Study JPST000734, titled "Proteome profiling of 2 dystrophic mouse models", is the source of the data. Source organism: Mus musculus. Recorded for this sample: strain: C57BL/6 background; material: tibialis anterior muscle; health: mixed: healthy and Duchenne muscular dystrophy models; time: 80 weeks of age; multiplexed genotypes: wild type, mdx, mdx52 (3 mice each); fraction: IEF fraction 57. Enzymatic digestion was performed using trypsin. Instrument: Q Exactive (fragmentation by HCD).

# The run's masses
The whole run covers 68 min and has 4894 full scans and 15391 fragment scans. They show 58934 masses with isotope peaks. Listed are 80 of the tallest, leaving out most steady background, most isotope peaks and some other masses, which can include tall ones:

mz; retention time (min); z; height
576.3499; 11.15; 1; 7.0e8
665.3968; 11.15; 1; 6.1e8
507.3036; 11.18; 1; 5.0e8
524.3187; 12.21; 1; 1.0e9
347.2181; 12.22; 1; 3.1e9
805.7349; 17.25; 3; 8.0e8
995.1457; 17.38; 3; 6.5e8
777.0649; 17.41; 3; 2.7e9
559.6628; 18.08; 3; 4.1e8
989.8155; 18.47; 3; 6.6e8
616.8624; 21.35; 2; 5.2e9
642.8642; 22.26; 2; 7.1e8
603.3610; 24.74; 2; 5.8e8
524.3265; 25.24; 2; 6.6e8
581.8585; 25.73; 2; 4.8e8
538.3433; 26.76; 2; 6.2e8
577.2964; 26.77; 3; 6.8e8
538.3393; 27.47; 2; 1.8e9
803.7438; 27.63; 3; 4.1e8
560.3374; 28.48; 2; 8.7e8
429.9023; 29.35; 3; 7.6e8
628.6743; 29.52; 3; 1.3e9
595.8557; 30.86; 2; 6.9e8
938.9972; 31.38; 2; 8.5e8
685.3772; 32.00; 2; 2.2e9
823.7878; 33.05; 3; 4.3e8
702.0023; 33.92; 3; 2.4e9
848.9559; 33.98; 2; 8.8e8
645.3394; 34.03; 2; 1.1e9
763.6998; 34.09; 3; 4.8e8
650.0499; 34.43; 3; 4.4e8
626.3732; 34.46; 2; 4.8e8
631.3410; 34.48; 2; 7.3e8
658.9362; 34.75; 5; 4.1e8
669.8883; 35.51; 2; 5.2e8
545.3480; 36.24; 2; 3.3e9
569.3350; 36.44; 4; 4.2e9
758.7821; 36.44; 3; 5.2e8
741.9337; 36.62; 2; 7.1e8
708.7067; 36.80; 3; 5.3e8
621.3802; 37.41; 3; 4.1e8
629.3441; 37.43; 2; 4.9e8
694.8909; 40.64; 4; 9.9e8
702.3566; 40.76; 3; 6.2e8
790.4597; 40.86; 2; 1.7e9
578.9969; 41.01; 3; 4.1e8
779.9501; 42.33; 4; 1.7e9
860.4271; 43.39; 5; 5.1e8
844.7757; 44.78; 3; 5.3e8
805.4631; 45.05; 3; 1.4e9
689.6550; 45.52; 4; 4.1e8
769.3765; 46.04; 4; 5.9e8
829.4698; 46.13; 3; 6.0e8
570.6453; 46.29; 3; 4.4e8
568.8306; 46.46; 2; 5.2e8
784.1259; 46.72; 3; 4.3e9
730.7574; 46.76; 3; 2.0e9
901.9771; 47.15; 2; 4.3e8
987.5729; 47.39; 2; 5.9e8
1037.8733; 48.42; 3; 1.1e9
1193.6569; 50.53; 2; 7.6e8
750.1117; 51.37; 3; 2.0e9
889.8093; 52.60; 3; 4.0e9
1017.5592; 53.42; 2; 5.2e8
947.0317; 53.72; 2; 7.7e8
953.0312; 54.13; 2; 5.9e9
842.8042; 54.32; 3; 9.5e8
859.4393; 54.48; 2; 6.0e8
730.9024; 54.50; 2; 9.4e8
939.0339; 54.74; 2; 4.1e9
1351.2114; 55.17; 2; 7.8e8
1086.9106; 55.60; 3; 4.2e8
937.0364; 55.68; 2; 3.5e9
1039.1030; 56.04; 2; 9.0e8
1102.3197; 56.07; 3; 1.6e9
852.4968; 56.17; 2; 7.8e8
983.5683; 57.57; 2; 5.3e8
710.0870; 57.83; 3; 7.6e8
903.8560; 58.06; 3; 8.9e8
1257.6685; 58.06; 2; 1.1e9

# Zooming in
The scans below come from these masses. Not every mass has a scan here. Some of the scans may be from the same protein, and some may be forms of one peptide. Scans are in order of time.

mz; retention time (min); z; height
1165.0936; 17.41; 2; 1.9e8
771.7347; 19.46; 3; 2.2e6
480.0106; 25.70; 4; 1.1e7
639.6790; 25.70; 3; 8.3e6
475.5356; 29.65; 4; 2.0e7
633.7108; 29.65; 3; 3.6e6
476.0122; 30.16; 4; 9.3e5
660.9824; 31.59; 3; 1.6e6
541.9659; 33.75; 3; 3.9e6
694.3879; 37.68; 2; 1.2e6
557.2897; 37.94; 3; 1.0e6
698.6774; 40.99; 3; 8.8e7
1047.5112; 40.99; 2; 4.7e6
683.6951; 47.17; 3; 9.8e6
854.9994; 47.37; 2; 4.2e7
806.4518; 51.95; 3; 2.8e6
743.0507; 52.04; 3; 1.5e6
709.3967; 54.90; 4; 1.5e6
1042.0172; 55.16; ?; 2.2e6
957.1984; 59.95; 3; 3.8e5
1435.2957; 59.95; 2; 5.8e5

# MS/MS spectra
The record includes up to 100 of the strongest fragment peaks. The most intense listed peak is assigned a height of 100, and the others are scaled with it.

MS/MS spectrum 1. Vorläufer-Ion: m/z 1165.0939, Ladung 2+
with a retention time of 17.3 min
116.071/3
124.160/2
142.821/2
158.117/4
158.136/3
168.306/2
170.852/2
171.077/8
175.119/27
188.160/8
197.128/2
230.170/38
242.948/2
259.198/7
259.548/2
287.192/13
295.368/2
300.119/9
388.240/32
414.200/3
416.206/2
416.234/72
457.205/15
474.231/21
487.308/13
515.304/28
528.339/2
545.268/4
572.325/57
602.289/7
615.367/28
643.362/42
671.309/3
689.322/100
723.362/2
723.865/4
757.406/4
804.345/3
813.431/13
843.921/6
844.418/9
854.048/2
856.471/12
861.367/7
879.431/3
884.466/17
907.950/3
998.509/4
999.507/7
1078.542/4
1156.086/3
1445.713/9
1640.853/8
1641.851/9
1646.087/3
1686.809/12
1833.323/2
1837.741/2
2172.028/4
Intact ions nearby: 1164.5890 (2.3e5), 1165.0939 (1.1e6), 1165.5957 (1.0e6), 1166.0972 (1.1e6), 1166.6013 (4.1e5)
Sequence: (+229.16)-GEVGAP(+15.99)GAP(+15.99)GGK(+229.16)GDSGAP(+15.99)GER [0.75]
Source protein: Collagen alpha-1(III) chain (Col3a1, P08121), if the peptide is right
Peaks accounted for:
689.322 y7
416.234 b2
572.325 b4
643.362 b5
230.170 whole tag
388.240 a2
515.304 b3
615.367 a5
175.119 y1
474.231 y4
884.466 b8
457.205 y4-NH3
287.192 b1
813.431 b7
487.308 a3
856.471 a8
1445.713 y13
844.418 y16++ isotope
1641.851 b14 isotope
300.119 internal P(+15.99)GE
1640.853 b14
171.077 internal P(+15.99)G
861.367 y9
602.289 y6
259.198 a1
843.921 y16++
757.406 internal P(+15.99)GGK(+229.16)GD
545.268 y5
1156.086 prec-H2O++
879.431 y17++
907.950 y18++
671.309 y7-H2O
804.345 y8
723.362 y13++

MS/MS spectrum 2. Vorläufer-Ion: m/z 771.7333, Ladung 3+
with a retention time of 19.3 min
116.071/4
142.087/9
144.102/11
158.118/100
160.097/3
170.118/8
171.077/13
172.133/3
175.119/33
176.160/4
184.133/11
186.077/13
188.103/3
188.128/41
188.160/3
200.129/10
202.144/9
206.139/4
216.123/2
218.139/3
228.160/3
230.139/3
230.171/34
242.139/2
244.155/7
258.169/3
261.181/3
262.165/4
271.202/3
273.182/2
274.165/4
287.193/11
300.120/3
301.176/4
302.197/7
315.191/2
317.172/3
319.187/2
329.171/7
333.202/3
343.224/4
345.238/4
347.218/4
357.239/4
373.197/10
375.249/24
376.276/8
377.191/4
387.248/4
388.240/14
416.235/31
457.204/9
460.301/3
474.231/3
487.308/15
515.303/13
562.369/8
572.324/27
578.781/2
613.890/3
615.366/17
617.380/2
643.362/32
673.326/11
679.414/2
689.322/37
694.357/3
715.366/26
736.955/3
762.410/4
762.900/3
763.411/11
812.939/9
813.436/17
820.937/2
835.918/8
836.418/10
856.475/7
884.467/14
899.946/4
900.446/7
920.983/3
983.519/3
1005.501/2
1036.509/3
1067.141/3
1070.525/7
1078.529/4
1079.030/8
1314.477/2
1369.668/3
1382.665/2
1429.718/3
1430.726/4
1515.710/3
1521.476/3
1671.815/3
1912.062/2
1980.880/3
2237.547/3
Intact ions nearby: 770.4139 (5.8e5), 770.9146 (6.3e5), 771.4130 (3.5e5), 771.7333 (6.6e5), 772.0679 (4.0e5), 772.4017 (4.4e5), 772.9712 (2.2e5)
Sequence: (+229.16)-GEVGAP(+15.99)GAPGGK(+229.16)GDSGAP(+15.99)GER [0.75]
Source protein: Collagen alpha-1(III) chain (Col3a1, P08121), if the peptide is right
Peaks accounted for:
689.322 y7
230.171 whole tag
175.119 y1
643.362 b5
416.235 b2
572.324 b4
715.366 y13++
813.436 b7
615.366 a5
487.308 a3
388.240 a2
884.467 b8
515.303 b3
287.193 b1
836.418 y16++ isotope
812.939 b14++
457.204 y4-NH3
835.918 y16++
856.475 a8
900.446 y18++ isotope
899.946 y18++
1430.726 y13 isotope
474.231 y4
1429.718 y13
300.120 internal P(+15.99)GE

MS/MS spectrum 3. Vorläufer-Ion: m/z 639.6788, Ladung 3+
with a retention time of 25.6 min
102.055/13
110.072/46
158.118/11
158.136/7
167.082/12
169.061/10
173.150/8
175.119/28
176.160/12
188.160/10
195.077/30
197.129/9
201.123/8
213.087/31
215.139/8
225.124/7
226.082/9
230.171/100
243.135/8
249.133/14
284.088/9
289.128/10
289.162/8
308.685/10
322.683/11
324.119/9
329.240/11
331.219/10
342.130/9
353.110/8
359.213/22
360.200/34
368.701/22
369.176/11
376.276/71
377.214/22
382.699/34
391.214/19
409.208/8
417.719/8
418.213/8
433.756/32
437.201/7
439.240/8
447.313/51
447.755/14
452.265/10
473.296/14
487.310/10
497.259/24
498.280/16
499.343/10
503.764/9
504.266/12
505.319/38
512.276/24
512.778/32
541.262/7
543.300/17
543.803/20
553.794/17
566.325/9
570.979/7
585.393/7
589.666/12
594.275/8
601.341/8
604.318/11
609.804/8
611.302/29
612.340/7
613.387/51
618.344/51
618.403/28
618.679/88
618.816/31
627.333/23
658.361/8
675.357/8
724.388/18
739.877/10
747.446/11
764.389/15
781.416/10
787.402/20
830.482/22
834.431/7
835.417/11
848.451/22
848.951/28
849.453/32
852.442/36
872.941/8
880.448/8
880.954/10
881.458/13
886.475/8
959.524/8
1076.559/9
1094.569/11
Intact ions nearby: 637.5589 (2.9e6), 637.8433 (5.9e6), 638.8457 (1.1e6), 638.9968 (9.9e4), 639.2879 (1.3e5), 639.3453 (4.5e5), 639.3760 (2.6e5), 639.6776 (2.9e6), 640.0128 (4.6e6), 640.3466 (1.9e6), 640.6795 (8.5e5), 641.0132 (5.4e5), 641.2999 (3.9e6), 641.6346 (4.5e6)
Sequence: (+229.16)-EREHLEM(+15.99)ELEK(+229.16) [0.99]
Source protein: Kinectin (Ktn1, Q61595)
Peaks accounted for:
230.171 whole tag
618.679 prec-CH4SO+++ isotope
376.276 y1
618.344 prec-CH4SO+++
110.072 Imm-H
505.319 y2
382.699 b4-NH3++
618.403 y3
512.276 b6++
627.333 b3-NH3
359.213 b1
830.482 y5-CH4SO
391.214 b4++
764.389 b4-NH3
447.755 b5++
102.055 Imm-E
322.683 b3++
747.446 y4
487.310 y2-H2O
331.219 a1
781.416 b4
503.764 b6-NH3++
959.524 y6-CH4SO
439.240 b5-NH3++

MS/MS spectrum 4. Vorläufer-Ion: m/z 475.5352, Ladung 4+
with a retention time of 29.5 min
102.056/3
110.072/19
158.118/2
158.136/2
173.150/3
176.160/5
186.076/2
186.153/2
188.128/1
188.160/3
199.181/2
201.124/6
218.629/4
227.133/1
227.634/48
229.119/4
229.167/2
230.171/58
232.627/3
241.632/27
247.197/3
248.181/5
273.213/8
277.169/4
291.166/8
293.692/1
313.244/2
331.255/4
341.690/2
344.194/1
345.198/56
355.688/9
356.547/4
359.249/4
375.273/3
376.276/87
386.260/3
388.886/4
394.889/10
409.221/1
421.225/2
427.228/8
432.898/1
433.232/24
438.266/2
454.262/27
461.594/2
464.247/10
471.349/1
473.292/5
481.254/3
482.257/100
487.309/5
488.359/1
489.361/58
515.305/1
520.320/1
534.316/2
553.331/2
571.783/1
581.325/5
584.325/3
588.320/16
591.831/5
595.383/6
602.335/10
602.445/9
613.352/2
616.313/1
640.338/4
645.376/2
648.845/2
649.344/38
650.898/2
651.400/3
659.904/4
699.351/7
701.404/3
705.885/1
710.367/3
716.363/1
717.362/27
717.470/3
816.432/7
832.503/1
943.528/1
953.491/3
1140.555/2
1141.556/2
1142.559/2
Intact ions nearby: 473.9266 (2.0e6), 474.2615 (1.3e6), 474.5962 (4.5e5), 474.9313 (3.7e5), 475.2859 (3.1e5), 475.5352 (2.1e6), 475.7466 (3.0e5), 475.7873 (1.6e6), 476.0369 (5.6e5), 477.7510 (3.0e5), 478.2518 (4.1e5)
Sequence: (+229.16)-DHVEK(+229.16)DDIIK(+229.16) [0.99]
Source protein: Kelch-like protein 41 (Klhl41, A2AUC9)
Peaks accounted for:
482.257 b2
376.276 y1
489.361 y2
230.171 whole tag
345.198 b1
649.344 b7++
717.362 internal EK(+229.16)DD
241.632 b2++
454.262 a2
433.232 b7+++
110.072 Imm-H
588.320 internal K(+229.16)DD
394.889 b6+++
602.335 internal EK(+229.16)D
464.247 b2-H2O
602.445 y3
355.688 b4++
291.166 b3++
201.124 internal VE-CO
595.383 y6++
487.309 internal EK(+229.16)
473.292 y8+++
591.831 b6++
581.325 b3
659.904 y7++
640.338 b7-H2O++
356.547 b5+++
359.249 y1-NH3
229.119 internal VE
717.470 y4
584.325 internal EK(+229.16)D-H2O
232.627 b2-H2O++
102.056 Imm-E
701.404 internal VEK(+229.16)D
710.367 b4
651.400 y7-H2O++ isotope
650.898 y7-H2O++
534.316 b5++
553.331 a3
471.349 y2-H2O
705.885 b8++
832.503 y5

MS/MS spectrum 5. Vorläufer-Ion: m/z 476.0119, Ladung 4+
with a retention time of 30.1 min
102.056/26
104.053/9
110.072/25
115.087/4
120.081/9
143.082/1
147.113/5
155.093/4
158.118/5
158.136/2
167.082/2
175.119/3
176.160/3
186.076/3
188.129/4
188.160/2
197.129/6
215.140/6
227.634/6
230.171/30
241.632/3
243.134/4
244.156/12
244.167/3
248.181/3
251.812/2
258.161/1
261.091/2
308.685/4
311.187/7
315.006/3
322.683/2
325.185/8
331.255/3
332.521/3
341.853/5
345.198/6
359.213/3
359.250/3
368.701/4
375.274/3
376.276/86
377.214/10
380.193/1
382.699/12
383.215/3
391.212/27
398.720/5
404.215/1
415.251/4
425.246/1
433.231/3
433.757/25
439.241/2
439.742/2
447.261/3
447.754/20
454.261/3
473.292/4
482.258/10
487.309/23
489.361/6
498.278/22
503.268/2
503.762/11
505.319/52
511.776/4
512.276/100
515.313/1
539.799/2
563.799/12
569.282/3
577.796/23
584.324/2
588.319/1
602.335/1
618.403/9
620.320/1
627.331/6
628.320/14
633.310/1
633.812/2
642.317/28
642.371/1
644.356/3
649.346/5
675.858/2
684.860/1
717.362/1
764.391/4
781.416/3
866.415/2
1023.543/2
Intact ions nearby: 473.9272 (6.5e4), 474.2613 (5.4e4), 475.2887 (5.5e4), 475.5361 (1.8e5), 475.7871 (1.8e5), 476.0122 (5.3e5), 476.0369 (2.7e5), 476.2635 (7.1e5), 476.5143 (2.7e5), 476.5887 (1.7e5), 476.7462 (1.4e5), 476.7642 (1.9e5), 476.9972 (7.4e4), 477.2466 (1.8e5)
Compared with scan 3, this peptide measures about 16.00 Da lighter. The peaks in common include that scan's b3++, b4, b4++, b5++, b6++, y1, y2 and y3.
Sequence: (+229.16)-EREHLEMELEK(+229.16) [0.99]
Source protein: Kinectin (Ktn1, Q61595)
Peaks accounted for:
512.276 b6++
376.276 y1
505.319 y2
230.171 whole tag
642.317 b8++
391.212 b4++
102.056 Imm-E
110.072 Imm-H
487.309 y2-H2O
577.796 b7++
447.754 b5++
244.156 y2-H2O++
382.699 b4-NH3++
503.762 b6-NH3++
104.053 Imm-M
618.403 y3
215.140 internal LE-CO
627.331 b3-NH3
341.853 b6+++
243.134 internal LE
764.391 b4-NH3
781.416 b4
359.250 y1-NH3
644.356 b3
359.213 b1
569.282 b7-NH3++
439.742 y5++
439.241 b5-NH3++
1023.543 b6
322.683 b3++
261.091 internal EM
503.268 b6-H2O++
258.161 b2++
633.310 b8-H2O++
515.313 b2
684.860 y9-H2O++
380.193 internal EHL

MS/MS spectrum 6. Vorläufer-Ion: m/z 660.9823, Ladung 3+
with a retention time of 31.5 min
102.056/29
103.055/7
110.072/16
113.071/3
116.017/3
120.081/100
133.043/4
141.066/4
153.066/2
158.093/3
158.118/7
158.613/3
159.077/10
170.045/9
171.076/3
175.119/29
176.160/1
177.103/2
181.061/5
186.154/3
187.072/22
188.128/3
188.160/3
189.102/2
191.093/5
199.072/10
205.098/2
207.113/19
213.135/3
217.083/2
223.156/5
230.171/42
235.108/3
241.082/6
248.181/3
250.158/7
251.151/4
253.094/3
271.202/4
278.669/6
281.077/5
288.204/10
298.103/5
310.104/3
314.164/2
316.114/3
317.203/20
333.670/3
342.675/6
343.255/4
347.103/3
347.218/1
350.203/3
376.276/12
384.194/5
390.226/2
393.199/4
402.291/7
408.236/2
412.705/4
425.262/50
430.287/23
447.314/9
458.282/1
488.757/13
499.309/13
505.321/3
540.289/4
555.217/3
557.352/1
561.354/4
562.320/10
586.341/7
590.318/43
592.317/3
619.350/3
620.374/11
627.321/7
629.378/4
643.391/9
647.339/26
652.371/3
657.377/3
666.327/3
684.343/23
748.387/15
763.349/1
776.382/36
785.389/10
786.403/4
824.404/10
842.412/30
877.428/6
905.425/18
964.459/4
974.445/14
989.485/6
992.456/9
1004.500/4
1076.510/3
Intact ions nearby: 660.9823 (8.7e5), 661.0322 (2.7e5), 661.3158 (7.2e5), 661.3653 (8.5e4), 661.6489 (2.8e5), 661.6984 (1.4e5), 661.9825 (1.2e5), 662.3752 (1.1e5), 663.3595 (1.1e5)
Sequence: (+229.16)-SLC(+57.02)GEESFGTGSDHIR [0.90]; (+229.16)-SLC(+57.02)GEESFGTGSDHLR [0.05]
The I/L forms fit the peaks equally well.
Source protein: Phosphoglucomutase-1 (Pgm1, Q9D0F9) (or a close relative)
Fragments explained for the first candidate:
120.081 Imm-F
425.262 y3
590.318 b3
230.171 whole tag
776.382 b5
842.412 y8
175.119 y1
102.056 Imm-E
647.339 b4
430.287 b2
684.343 y6
187.072 internal GE
317.203 b1
207.113 internal SF-CO
905.425 b6
110.072 Imm-H
748.387 a5
974.445 b7-H2O
199.072 internal ES-H2O
159.077 internal GT
288.204 y2
824.404 y8-H2O
785.389 y7
562.320 a3
992.456 b7
402.291 a2
627.321 y5
989.485 y9
877.428 a6
342.675 y6++
298.103 internal GEE-H2O
223.156 internal HI-CO
384.194 y7-H2O++
412.705 y8-H2O++
133.043 Imm-C(cam)
141.066 internal GT-H2O
393.199 y7++
964.459 a7
540.289 y4
251.151 internal HI
158.093 y1-NH3
235.108 internal SF
333.670 y6-H2O++
316.114 internal GEE
213.135 y3++
1076.510 y10
666.327 y6-H2O
253.094 internal DH
347.103 internal C(+57.02)GE
217.083 internal ES
408.236 y3-NH3
314.164 y5++
177.103 internal FG-CO
205.098 internal FG

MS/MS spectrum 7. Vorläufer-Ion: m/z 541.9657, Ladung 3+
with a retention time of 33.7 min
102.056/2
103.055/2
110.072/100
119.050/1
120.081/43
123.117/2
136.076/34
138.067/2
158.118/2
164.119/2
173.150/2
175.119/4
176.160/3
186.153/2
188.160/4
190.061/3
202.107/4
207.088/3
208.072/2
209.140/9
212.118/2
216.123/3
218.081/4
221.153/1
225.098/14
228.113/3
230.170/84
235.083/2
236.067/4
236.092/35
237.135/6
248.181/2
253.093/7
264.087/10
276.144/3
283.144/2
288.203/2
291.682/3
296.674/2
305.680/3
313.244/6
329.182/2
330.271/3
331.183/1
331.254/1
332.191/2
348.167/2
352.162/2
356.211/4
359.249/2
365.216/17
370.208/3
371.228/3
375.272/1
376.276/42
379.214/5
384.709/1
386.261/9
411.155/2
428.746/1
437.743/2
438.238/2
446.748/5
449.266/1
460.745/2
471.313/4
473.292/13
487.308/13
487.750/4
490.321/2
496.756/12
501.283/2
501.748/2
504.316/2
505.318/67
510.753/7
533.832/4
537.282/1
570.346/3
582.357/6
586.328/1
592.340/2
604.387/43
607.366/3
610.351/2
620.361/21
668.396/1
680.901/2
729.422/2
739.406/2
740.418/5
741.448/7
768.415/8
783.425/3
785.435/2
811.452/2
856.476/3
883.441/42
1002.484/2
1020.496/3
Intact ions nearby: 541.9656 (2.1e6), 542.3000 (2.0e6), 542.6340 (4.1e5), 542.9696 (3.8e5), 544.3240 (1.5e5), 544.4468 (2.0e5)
Sequence: (+229.16)-YFK(+100.02)DHVEK(+229.16) [0.90]
Source protein: Kelch-like protein 41 (Klhl41, A2AUC9)
Peaks accounted for:
110.072 Imm-H
230.170 whole tag
505.318 y2
120.081 Imm-F
604.387 y3
376.276 y1
883.441 b4
136.076 Imm-Y
225.098 internal DH-CO
487.308 y2-H2O
209.140 internal HV-CO
768.415 b3
741.448 y4
253.093 internal DH
510.753 b5++
237.135 internal HV
740.418 a3
856.476 y5
371.228 y4++
1020.496 b5
359.249 y1-NH3
501.748 b5-H2O++
102.056 Imm-E
352.162 internal DHV
1002.484 b5-H2O
384.709 b3++

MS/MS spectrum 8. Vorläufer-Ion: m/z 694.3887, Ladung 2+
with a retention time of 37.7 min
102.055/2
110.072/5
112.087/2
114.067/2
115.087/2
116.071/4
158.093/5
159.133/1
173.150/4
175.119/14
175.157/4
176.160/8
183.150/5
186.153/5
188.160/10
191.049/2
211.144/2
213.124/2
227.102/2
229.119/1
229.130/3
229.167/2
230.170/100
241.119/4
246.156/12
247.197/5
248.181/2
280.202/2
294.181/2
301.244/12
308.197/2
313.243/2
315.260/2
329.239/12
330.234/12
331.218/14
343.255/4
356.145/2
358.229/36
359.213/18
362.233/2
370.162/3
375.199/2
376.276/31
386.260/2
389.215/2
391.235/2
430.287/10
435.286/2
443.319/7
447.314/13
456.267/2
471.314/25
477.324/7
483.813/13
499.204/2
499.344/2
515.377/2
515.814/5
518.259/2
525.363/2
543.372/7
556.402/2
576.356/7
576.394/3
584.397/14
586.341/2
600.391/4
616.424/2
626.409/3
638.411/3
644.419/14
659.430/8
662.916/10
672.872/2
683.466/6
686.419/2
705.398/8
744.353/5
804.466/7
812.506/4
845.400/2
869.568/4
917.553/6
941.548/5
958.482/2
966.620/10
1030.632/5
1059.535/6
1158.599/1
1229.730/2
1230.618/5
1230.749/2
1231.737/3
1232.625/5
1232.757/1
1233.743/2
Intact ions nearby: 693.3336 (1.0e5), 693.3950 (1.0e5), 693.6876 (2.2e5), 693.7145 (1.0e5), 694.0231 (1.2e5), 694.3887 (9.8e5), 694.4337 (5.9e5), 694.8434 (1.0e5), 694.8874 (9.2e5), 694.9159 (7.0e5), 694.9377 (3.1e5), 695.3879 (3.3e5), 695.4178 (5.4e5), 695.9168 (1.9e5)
Sequence: (+229.16)-VTLTPEEE(+14.02)AR [0.45]; (+229.16)-VTLTPEE(+14.02)EAR [0.40]
These differ only in where the modification sits.
Source protein: L-lactate dehydrogenase A chain (Ldha, P06151)
Fragments explained for the first candidate:
230.170 whole tag
175.119 y1
644.419 b4
329.239 b1
246.156 y2
301.244 a1
430.287 b2
543.372 b3
1059.535 y9
744.353 y6
158.093 y1-NH3
626.409 b4-H2O
229.130 y2-NH3
958.482 y8
102.055 Imm-E
845.400 y7
112.087 Imm-R-NH3
389.215 y3
518.259 y4
616.424 a4
515.377 a3
525.363 b3-H2O

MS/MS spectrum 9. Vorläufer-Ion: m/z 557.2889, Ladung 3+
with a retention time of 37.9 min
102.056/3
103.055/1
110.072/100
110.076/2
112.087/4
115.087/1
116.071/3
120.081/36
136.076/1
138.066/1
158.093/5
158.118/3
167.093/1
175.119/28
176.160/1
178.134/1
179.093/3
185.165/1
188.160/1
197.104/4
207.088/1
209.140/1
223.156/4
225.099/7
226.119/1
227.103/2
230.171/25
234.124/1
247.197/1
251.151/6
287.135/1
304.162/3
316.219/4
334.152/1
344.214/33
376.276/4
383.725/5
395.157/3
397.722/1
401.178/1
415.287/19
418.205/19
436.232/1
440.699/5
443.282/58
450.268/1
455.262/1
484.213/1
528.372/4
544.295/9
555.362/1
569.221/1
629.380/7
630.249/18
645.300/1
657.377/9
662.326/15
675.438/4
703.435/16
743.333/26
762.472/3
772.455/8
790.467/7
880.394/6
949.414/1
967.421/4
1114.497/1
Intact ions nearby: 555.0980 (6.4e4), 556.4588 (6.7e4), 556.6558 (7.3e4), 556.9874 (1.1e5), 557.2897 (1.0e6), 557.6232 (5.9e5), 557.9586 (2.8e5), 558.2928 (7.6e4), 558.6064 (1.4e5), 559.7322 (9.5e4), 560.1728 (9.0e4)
Sequence: (+229.16)-NVLFSHLD(-18.01)DNER [0.45]; (+229.16)-NVLFSHLDD(-18.01)NER [0.45]
These differ only in where the modification sits.
Source protein: cAMP-dependent protein kinase type I-beta regulatory subunit (Prkar1b, P12849) (or a close relative)
Fragments explained for the first candidate:
110.072 Imm-H
443.282 b2
120.081 Imm-F
344.214 b1
175.119 y1
743.333 y6
230.171 whole tag
415.287 a2
418.205 y3
630.249 y5
703.435 b4
772.455 b5-H2O
790.467 b5
225.099 internal SH
251.151 internal HL
880.394 y7
158.093 y1-NH3
440.699 y7++
223.156 internal HL-CO
528.372 a3
967.421 y8
675.438 a4
112.087 Imm-R-NH3
197.104 internal SH-CO
316.219 a1
762.472 a5
102.056 Imm-E
304.162 y2
1114.497 y9
401.178 y3-NH3
207.088 internal SH-H2O
455.262 b6-H2O++
287.135 y2-NH3
484.213 y8++
949.414 y8-H2O

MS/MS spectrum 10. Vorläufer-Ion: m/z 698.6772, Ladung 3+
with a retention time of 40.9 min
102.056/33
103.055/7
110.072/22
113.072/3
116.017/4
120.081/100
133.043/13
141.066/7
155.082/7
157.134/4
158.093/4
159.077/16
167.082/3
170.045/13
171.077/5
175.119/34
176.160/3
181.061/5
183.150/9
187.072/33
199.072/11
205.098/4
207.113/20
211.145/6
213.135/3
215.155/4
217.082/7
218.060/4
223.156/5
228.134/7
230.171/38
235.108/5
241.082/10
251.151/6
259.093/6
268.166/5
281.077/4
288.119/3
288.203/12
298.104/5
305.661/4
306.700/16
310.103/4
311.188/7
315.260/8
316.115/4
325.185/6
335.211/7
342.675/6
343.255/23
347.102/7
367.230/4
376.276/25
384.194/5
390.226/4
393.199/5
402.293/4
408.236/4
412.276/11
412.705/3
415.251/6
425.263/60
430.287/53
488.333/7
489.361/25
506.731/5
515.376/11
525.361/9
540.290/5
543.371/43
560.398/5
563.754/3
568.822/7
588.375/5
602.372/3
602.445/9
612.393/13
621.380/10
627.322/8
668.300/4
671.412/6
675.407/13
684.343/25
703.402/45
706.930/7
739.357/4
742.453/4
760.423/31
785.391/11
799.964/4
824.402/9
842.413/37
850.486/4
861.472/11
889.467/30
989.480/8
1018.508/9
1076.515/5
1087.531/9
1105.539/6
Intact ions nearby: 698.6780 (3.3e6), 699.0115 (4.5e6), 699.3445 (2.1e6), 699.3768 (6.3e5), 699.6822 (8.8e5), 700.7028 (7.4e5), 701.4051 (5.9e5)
Compared with scan 6, the neutral mass is about 113.08 Da heavier. The peaks in common include that scan's y5, y6, y6++, y7, y7++, y8, y9 and y10. Moved by the same mass: that scan's b1 to 430.287 (b2 here), b2 to 543.371 (b3 here), b3 to 703.402 (b4 here), b4 to 760.423 (b5 here), b5 to 889.467 (b6 here).
Sequence: (+229.16)-LSLC(+57.02)GEESFGTGSDHIR [0.99]
Source protein: Phosphoglucomutase-1 (Pgm1, Q9D0F9)
Peaks accounted for:
120.081 Imm-F
425.263 y3
430.287 b2
703.402 b4
543.371 b3
230.171 whole tag
842.413 y8
175.119 y1
187.072 internal GE
102.056 Imm-E
760.423 b5
889.467 b6
684.343 y6
343.255 b1
110.072 Imm-H
207.113 internal SF-CO
159.077 internal GT
133.043 Imm-C(cam)
675.407 a4
288.203 y2
199.072 internal ES-H2O
861.472 a6
785.391 y7
515.376 a3
412.276 b2-H2O
241.082 internal EE-H2O
824.402 y8-H2O
1018.508 b7
525.361 b3-H2O
1087.531 b8-H2O
989.480 y9
315.260 a1
627.322 y5
141.066 internal GT-H2O
347.102 internal C(+57.02)GE
217.082 internal ES
342.675 y6++
251.151 internal HI
259.093 internal EE
1105.539 b8
1076.515 y10
223.156 internal HI-CO
298.104 internal GEE-H2O
540.290 y4
235.108 internal SF
384.194 y7-H2O++
393.199 y7++
408.236 y3-NH3
218.060 internal C(+57.02)G
402.293 a2
316.115 internal GEE
205.098 internal FG
158.093 y1-NH3
213.135 y3++
412.705 y8-H2O++

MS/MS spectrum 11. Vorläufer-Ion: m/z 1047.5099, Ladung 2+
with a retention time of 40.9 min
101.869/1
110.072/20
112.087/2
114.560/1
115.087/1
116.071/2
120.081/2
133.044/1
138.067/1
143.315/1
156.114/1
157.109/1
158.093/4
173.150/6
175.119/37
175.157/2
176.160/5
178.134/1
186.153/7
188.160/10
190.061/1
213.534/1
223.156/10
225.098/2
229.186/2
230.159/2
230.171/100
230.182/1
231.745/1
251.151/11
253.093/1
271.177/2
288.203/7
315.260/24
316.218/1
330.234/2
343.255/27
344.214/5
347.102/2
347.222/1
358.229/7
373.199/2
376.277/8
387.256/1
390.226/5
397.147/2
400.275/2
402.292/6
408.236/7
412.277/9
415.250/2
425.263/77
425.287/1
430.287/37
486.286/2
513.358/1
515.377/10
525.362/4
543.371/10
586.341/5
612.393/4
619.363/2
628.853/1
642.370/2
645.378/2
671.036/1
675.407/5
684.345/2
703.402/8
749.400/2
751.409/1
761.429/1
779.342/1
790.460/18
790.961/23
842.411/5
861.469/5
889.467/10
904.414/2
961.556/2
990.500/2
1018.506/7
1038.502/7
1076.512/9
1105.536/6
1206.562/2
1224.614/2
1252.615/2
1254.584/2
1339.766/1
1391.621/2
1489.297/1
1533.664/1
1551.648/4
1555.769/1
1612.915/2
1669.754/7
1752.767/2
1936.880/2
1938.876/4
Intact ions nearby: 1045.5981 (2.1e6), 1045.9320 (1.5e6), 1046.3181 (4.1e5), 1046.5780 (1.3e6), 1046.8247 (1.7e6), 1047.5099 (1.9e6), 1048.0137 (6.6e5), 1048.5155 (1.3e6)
Same neutral mass as scan 10, in a different charge state and at about the same time. The peaks in common include scan 10's b7, b8, y1, y2, y3, y6, y8 and y10.
Sequence: (+229.16)-LSLC(+57.02)GEESFGTGSDHIR [0.99]
Source protein: Phosphoglucomutase-1 (Pgm1, Q9D0F9)
Peaks accounted for:
230.171 whole tag
425.263 y3
175.119 y1
430.287 b2
343.255 b1
315.260 a1
110.072 Imm-H
251.151 internal HI
223.156 internal HI-CO
889.467 b6
543.371 b3
515.377 a3
412.277 b2-H2O
1076.512 y10
703.402 b4
1018.506 b7
288.203 y2
408.236 y3-NH3
1669.754 b14
1038.502 prec-H2O++
402.292 a2
1105.536 b8
675.407 a4
842.411 y8
861.469 a6
158.093 y1-NH3
525.362 b3-H2O
1551.648 y14
1391.621 y13
397.147 internal GSDH
684.345 y6
1224.614 a9
120.081 Imm-F
271.177 y2-NH3
225.098 internal DH-CO
347.102 internal C(+57.02)GE
112.087 Imm-R-NH3
1252.615 b9
133.044 Imm-C(cam)
253.093 internal DH
157.109 y1-H2O

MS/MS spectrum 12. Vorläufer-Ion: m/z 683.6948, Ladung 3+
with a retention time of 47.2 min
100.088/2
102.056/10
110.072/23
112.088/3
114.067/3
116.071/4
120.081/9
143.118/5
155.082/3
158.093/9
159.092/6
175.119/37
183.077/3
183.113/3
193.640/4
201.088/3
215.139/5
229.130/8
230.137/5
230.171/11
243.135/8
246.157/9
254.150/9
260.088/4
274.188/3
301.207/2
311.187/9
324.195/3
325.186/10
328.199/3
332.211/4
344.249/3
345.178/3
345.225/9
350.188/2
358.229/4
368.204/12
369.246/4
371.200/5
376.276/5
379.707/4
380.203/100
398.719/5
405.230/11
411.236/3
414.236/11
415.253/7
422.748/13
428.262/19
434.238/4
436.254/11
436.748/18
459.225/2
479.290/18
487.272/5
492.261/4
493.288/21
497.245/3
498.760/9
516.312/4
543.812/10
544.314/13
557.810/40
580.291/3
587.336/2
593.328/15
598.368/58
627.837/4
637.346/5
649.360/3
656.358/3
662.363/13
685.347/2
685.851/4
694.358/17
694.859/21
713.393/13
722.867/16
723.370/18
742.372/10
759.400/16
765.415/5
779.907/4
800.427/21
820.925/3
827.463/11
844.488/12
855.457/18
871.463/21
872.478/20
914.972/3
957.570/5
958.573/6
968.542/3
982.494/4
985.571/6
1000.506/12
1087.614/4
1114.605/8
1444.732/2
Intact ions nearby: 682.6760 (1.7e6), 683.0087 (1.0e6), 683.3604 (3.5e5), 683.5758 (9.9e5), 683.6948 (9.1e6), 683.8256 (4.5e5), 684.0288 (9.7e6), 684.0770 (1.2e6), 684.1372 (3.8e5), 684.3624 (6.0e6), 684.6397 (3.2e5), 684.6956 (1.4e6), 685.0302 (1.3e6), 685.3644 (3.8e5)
Sequence: (+229.16)-RFD(-18.01)EILEASDGIM(+15.99)VAR [0.75]; (+229.16)-RFDE(-18.01)ILEASDGIM(+15.99)VAR [0.15]
These differ only in where the modification sits.
Source protein: Pyruvate kinase PKM (Pkm, P52480)
Fragments explained for the first candidate:
380.203 b4++
598.368 y6-CH4SO
557.810 b7++
175.119 y1
800.427 y8-CH4SO
493.288 b6++
694.859 b10++ isotope
871.463 y9-CH4SO
872.478 b5
428.262 y4-CH4SO
855.457 b5-NH3
436.748 b5++
723.370 b11++ isotope
694.358 b10++
759.400 b4
722.867 b11++
593.328 b8++
662.363 y6
713.393 y7-CH4SO
1000.506 y10-CH4SO
844.488 a5
230.171 whole tag
102.056 Imm-E
742.372 b4-NH3
158.093 y1-NH3
246.157 y2
345.225 y3
120.081 Imm-F
243.135 internal EI
1114.605 b7
229.130 y2-NH3
958.573 a6 isotope
985.571 b6
957.570 a6
215.139 internal EI-CO
371.200 b4-H2O++
260.088 internal SDG
627.837 b9-H2O++
685.851 b10-NH3++
193.640 b1++
516.312 b2-NH3
492.261 y4
580.291 y11-H2O++
968.542 b6-NH3
328.199 y3-NH3
201.088 internal EA
183.077 internal EA-H2O
112.088 Imm-R-NH3
1444.732 b11
685.347 b10-H2O++
459.225 y9-H2O++

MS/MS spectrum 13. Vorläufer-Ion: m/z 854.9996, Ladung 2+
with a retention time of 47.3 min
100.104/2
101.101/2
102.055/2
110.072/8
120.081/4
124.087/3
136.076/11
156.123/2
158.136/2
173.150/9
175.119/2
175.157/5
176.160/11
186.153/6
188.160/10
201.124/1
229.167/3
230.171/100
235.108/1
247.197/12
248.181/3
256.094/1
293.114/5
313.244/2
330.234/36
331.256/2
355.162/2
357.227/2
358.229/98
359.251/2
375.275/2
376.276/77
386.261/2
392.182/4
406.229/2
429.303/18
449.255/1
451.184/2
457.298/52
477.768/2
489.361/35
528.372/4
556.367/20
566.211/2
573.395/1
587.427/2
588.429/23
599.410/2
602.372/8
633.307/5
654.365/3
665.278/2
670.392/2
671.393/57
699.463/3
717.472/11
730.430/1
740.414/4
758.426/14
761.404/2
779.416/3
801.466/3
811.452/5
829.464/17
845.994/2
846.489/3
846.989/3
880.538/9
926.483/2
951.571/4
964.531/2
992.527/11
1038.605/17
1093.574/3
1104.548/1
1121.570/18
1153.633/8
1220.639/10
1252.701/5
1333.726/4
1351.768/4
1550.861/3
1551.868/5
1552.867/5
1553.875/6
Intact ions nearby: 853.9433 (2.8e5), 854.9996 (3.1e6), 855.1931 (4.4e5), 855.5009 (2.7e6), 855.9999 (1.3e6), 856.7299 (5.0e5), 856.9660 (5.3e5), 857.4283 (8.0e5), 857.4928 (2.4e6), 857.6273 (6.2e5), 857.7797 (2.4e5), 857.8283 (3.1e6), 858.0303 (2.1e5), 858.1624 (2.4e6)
Sequence: (+229.16)-QVVDSAYEVIK(+229.16) [0.99]
Source protein: L-lactate dehydrogenase A chain (Ldha, P06151)
Peaks accounted for:
230.171 whole tag
358.229 b1
376.276 y1
671.393 b4
457.298 b2
330.234 a1
489.361 y2
588.429 y3
556.367 b3
429.303 a2
1121.570 b8
829.464 b6
1038.605 y7
758.426 b5
136.076 Imm-Y
992.527 b7
717.472 y4
1220.639 b9
880.538 y5
1153.633 y8
1252.701 y9
293.114 internal YE
811.452 b6-H2O
1351.768 y10
1333.726 b10
740.414 b5-H2O
392.182 internal YEV
528.372 a3
951.571 y6
801.466 a6
846.989 prec-NH3++ isotope
699.463 y4-H2O
654.365 b4-NH3
846.489 prec-NH3++
1093.574 a8
451.184 internal SAYE
845.994 prec-H2O++
964.531 a7
102.055 Imm-E
359.251 y1-NH3
1104.548 b8-NH3
730.430 a5
235.108 internal AY

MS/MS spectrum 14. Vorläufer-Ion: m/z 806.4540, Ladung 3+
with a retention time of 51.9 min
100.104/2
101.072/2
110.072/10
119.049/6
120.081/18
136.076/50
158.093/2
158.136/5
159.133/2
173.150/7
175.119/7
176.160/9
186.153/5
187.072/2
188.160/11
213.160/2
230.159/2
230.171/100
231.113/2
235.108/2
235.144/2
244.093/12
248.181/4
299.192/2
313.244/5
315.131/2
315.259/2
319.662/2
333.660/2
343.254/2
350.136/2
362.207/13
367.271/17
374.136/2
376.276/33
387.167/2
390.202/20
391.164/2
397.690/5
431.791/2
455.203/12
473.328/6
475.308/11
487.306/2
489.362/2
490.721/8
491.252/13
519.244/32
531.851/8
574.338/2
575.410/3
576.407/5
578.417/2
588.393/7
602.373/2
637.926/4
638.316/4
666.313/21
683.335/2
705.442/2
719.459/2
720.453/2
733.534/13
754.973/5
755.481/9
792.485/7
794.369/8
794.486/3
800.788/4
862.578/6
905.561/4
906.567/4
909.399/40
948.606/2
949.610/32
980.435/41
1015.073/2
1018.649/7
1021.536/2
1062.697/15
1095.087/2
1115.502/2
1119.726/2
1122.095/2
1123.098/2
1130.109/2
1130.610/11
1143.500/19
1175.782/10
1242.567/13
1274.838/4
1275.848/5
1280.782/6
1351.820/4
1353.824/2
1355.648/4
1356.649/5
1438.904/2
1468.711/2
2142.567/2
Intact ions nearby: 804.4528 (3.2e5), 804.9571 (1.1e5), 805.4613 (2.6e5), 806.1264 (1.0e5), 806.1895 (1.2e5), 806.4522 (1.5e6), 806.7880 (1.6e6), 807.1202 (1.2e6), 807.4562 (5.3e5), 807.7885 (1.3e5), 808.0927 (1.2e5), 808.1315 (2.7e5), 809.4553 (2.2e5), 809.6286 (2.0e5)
Sequence: (+229.16)-C(+57.02)EFQDAYVLLSEK(+229.16)K(+229.16) [0.99]
Source protein: 60 kDa heat shock protein, mitochondrial (Hspd1, P63038)
Peaks accounted for:
230.171 whole tag
136.076 Imm-Y
980.435 b6
909.399 b5
376.276 y1
949.610 y4
519.244 b2
666.313 b3
390.202 b1
1143.500 b7
120.081 Imm-F
367.271 y2++
1062.697 y5
362.207 a1
491.252 a2
733.534 y2
1242.567 b8
244.093 internal QD
475.308 y4++
1175.782 y6
755.481 y9++ isotope
794.369 b4
531.851 y5++
588.393 y6++
862.578 y3
754.973 y9++
1275.848 y7 isotope
1356.649 b9 isotope
1274.838 y7
1355.648 b9
637.926 y7++
638.316 a3
235.108 internal AY
574.338 internal SEK(+229.16)
719.459 y8++
1115.502 a7
315.131 internal QDA
487.306 internal EK(+229.16)
391.164 internal FQD
213.160 internal VL
187.072 internal DA
1021.536 b13++
431.791 y3++
101.072 Imm-Q
350.136 internal DAY

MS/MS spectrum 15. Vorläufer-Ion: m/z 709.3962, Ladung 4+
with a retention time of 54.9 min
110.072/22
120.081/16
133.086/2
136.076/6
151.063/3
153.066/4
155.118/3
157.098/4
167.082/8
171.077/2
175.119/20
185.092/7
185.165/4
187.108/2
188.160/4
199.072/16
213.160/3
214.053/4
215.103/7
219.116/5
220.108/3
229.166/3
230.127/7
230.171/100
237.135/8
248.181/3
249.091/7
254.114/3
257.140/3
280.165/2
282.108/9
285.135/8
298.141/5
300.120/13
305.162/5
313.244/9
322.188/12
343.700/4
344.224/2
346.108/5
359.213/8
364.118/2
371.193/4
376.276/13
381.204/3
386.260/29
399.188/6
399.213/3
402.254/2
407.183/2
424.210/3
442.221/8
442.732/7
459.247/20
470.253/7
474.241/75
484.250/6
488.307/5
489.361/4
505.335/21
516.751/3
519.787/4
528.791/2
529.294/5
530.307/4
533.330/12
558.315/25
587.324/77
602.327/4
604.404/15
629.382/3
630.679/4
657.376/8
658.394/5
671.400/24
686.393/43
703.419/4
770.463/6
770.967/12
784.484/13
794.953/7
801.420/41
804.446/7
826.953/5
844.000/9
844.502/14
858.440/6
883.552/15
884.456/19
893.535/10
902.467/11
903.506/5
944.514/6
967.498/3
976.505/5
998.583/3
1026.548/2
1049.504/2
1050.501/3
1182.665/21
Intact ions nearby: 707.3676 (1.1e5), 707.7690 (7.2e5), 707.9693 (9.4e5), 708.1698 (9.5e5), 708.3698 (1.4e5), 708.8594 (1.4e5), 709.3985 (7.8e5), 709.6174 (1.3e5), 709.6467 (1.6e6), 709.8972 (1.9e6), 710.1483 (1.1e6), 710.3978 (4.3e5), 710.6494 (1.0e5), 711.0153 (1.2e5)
Sequence: (+229.16)-EDIVDTM(+15.99)VFK(+229.16)PSDVLLVHFR [0.99]
Source protein: Ataxin-2-like protein (Atxn2l, Q7TQH0)
Peaks accounted for:
230.171 whole tag
587.324 b3
474.241 b2
686.393 b4
801.420 b5
558.315 y4
671.400 y5
110.072 Imm-H
1182.665 y10
505.335 internal FK(+229.16)
175.119 y1
459.247 y3
884.456 b6-H2O
120.081 Imm-F
883.552 y7
604.404 internal VFK(+229.16)
844.502 y12++ isotope
300.120 internal PSD
784.484 y6
322.188 y2
902.467 b6
893.535 y13++
844.000 y12++
282.108 internal PSD-H2O
237.135 internal VH
657.376 internal K(+229.16)PSD
442.221 y3-NH3
167.082 internal PS-H2O
285.135 internal HF
359.213 b1
230.127 y3++
185.092 internal PS
215.103 internal VD
249.091 internal TM(+15.99)
770.463 y11++
399.188 internal PSDV
305.162 y2-NH3
346.108 internal DTM(+15.99)-H2O
826.953 b10++
976.505 b13++
658.394 a4
185.165 internal IV-CO
157.098 internal PS-CO
967.498 b13-H2O++
257.140 internal HF-CO
213.160 internal IV
998.583 y8
187.108 internal VD-CO
364.118 internal DTM(+15.99)
1049.504 b7

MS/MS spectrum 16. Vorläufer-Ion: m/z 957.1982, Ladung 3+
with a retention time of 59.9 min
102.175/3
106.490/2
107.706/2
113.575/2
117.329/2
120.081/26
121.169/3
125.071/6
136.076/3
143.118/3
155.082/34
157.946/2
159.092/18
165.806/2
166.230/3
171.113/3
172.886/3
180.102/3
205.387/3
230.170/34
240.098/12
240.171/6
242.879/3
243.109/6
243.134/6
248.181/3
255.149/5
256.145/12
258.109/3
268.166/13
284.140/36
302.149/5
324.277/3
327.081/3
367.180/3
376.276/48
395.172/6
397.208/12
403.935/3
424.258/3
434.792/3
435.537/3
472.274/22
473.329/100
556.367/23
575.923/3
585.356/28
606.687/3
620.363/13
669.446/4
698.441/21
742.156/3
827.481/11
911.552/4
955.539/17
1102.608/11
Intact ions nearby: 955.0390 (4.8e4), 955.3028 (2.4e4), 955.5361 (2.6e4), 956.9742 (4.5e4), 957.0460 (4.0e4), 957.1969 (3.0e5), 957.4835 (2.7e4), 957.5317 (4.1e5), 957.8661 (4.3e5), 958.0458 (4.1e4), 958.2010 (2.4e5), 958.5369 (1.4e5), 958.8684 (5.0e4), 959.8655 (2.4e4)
Sequence: (+229.16)-NQLLEQFPGIEPWLNQIM(+15.99)PK(+229.16) [0.90]
Source protein: Malignant T-cell-amplified sequence 1 (Mcts1, Q9DB27)
Peaks accounted for:
473.329 y2
376.276 y1
284.140 internal PW
155.082 internal PG
230.170 whole tag
585.356 b3
120.081 Imm-F
556.367 y3-CH4SO
472.274 b2
698.441 b4
159.092 Imm-W
955.539 b6
268.166 internal PGI
620.363 y3
397.208 internal PGIE
256.145 internal PW-CO
240.098 internal EQ-H2O
1102.608 b7
827.481 b5
243.109 internal NQ
243.134 internal LE
302.149 internal FPG
669.446 y4-CH4SO
911.552 y6-CH4SO
171.113 internal GI
143.118 internal GI-CO
258.109 internal EQ

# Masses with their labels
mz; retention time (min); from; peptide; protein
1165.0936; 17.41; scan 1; (+229.16)-GEVGAP(+15.99)GAP(+15.99)GGK(+229.16)GDSGAP(+15.99)GER (uncertain); Col3a1, if the peptide is right
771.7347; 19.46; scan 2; (+229.16)-GEVGAP(+15.99)GAPGGK(+229.16)GDSGAP(+15.99)GER (uncertain); Col3a1, if the peptide is right
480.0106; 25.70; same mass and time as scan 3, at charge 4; (+229.16)-EREHLEM(+15.99)ELEK(+229.16); Ktn1
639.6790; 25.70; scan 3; (+229.16)-EREHLEM(+15.99)ELEK(+229.16); Ktn1
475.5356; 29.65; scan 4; (+229.16)-DHVEK(+229.16)DDIIK(+229.16); Klhl41
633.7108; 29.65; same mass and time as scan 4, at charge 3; (+229.16)-DHVEK(+229.16)DDIIK(+229.16); Klhl41
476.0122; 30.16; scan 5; (+229.16)-EREHLEMELEK(+229.16); Ktn1
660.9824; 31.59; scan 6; (+229.16)-SLC(+57.02)GEESFGTGSDHIR; Pgm1 (or a close relative)
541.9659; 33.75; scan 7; (+229.16)-YFK(+100.02)DHVEK(+229.16); Klhl41
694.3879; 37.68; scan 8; (+229.16)-VTLTPEEE(+14.02)AR (site uncertain); Ldha
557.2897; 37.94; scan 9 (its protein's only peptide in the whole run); (+229.16)-NVLFSHLD(-18.01)DNER (site uncertain); Prkar1b (or a close relative) (rests on one peptide)
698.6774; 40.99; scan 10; (+229.16)-LSLC(+57.02)GEESFGTGSDHIR; Pgm1
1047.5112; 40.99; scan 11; (+229.16)-LSLC(+57.02)GEESFGTGSDHIR; Pgm1
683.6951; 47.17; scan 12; (+229.16)-RFD(-18.01)EILEASDGIM(+15.99)VAR (site uncertain); Pkm
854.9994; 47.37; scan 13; (+229.16)-QVVDSAYEVIK(+229.16); Ldha
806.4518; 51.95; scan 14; (+229.16)-C(+57.02)EFQDAYVLLSEK(+229.16)K(+229.16); Hspd1
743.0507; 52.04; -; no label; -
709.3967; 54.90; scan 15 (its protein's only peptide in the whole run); (+229.16)-EDIVDTM(+15.99)VFK(+229.16)PSDVLLVHFR; Atxn2l (rests on one peptide)
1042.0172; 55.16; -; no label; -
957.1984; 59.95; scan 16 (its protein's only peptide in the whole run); (+229.16)-NQLLEQFPGIEPWLNQIM(+15.99)PK(+229.16); Mcts1 (rests on one peptide)
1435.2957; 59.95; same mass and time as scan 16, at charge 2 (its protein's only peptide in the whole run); (+229.16)-NQLLEQFPGIEPWLNQIM(+15.99)PK(+229.16); Mcts1 (rests on one peptide)

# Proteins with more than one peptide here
- Scans 4 and 7: 2 peptides of Kelch-like protein 41 (Klhl41, A2AUC9). These scans cover residues 231-243 of its 606 residues.
- Scans 6, 10 and 11: 2 peptides of Phosphoglucomutase-1 (Pgm1, Q9D0F9). These scans cover residues 371-387 of its 562 residues. 1 of the peptides could also come from a close relative.
- Scans 8 and 13: 2 peptides of L-lactate dehydrogenase A chain (Ldha, P06151). These scans cover residues 233-243 and 306-315 of its 332 residues.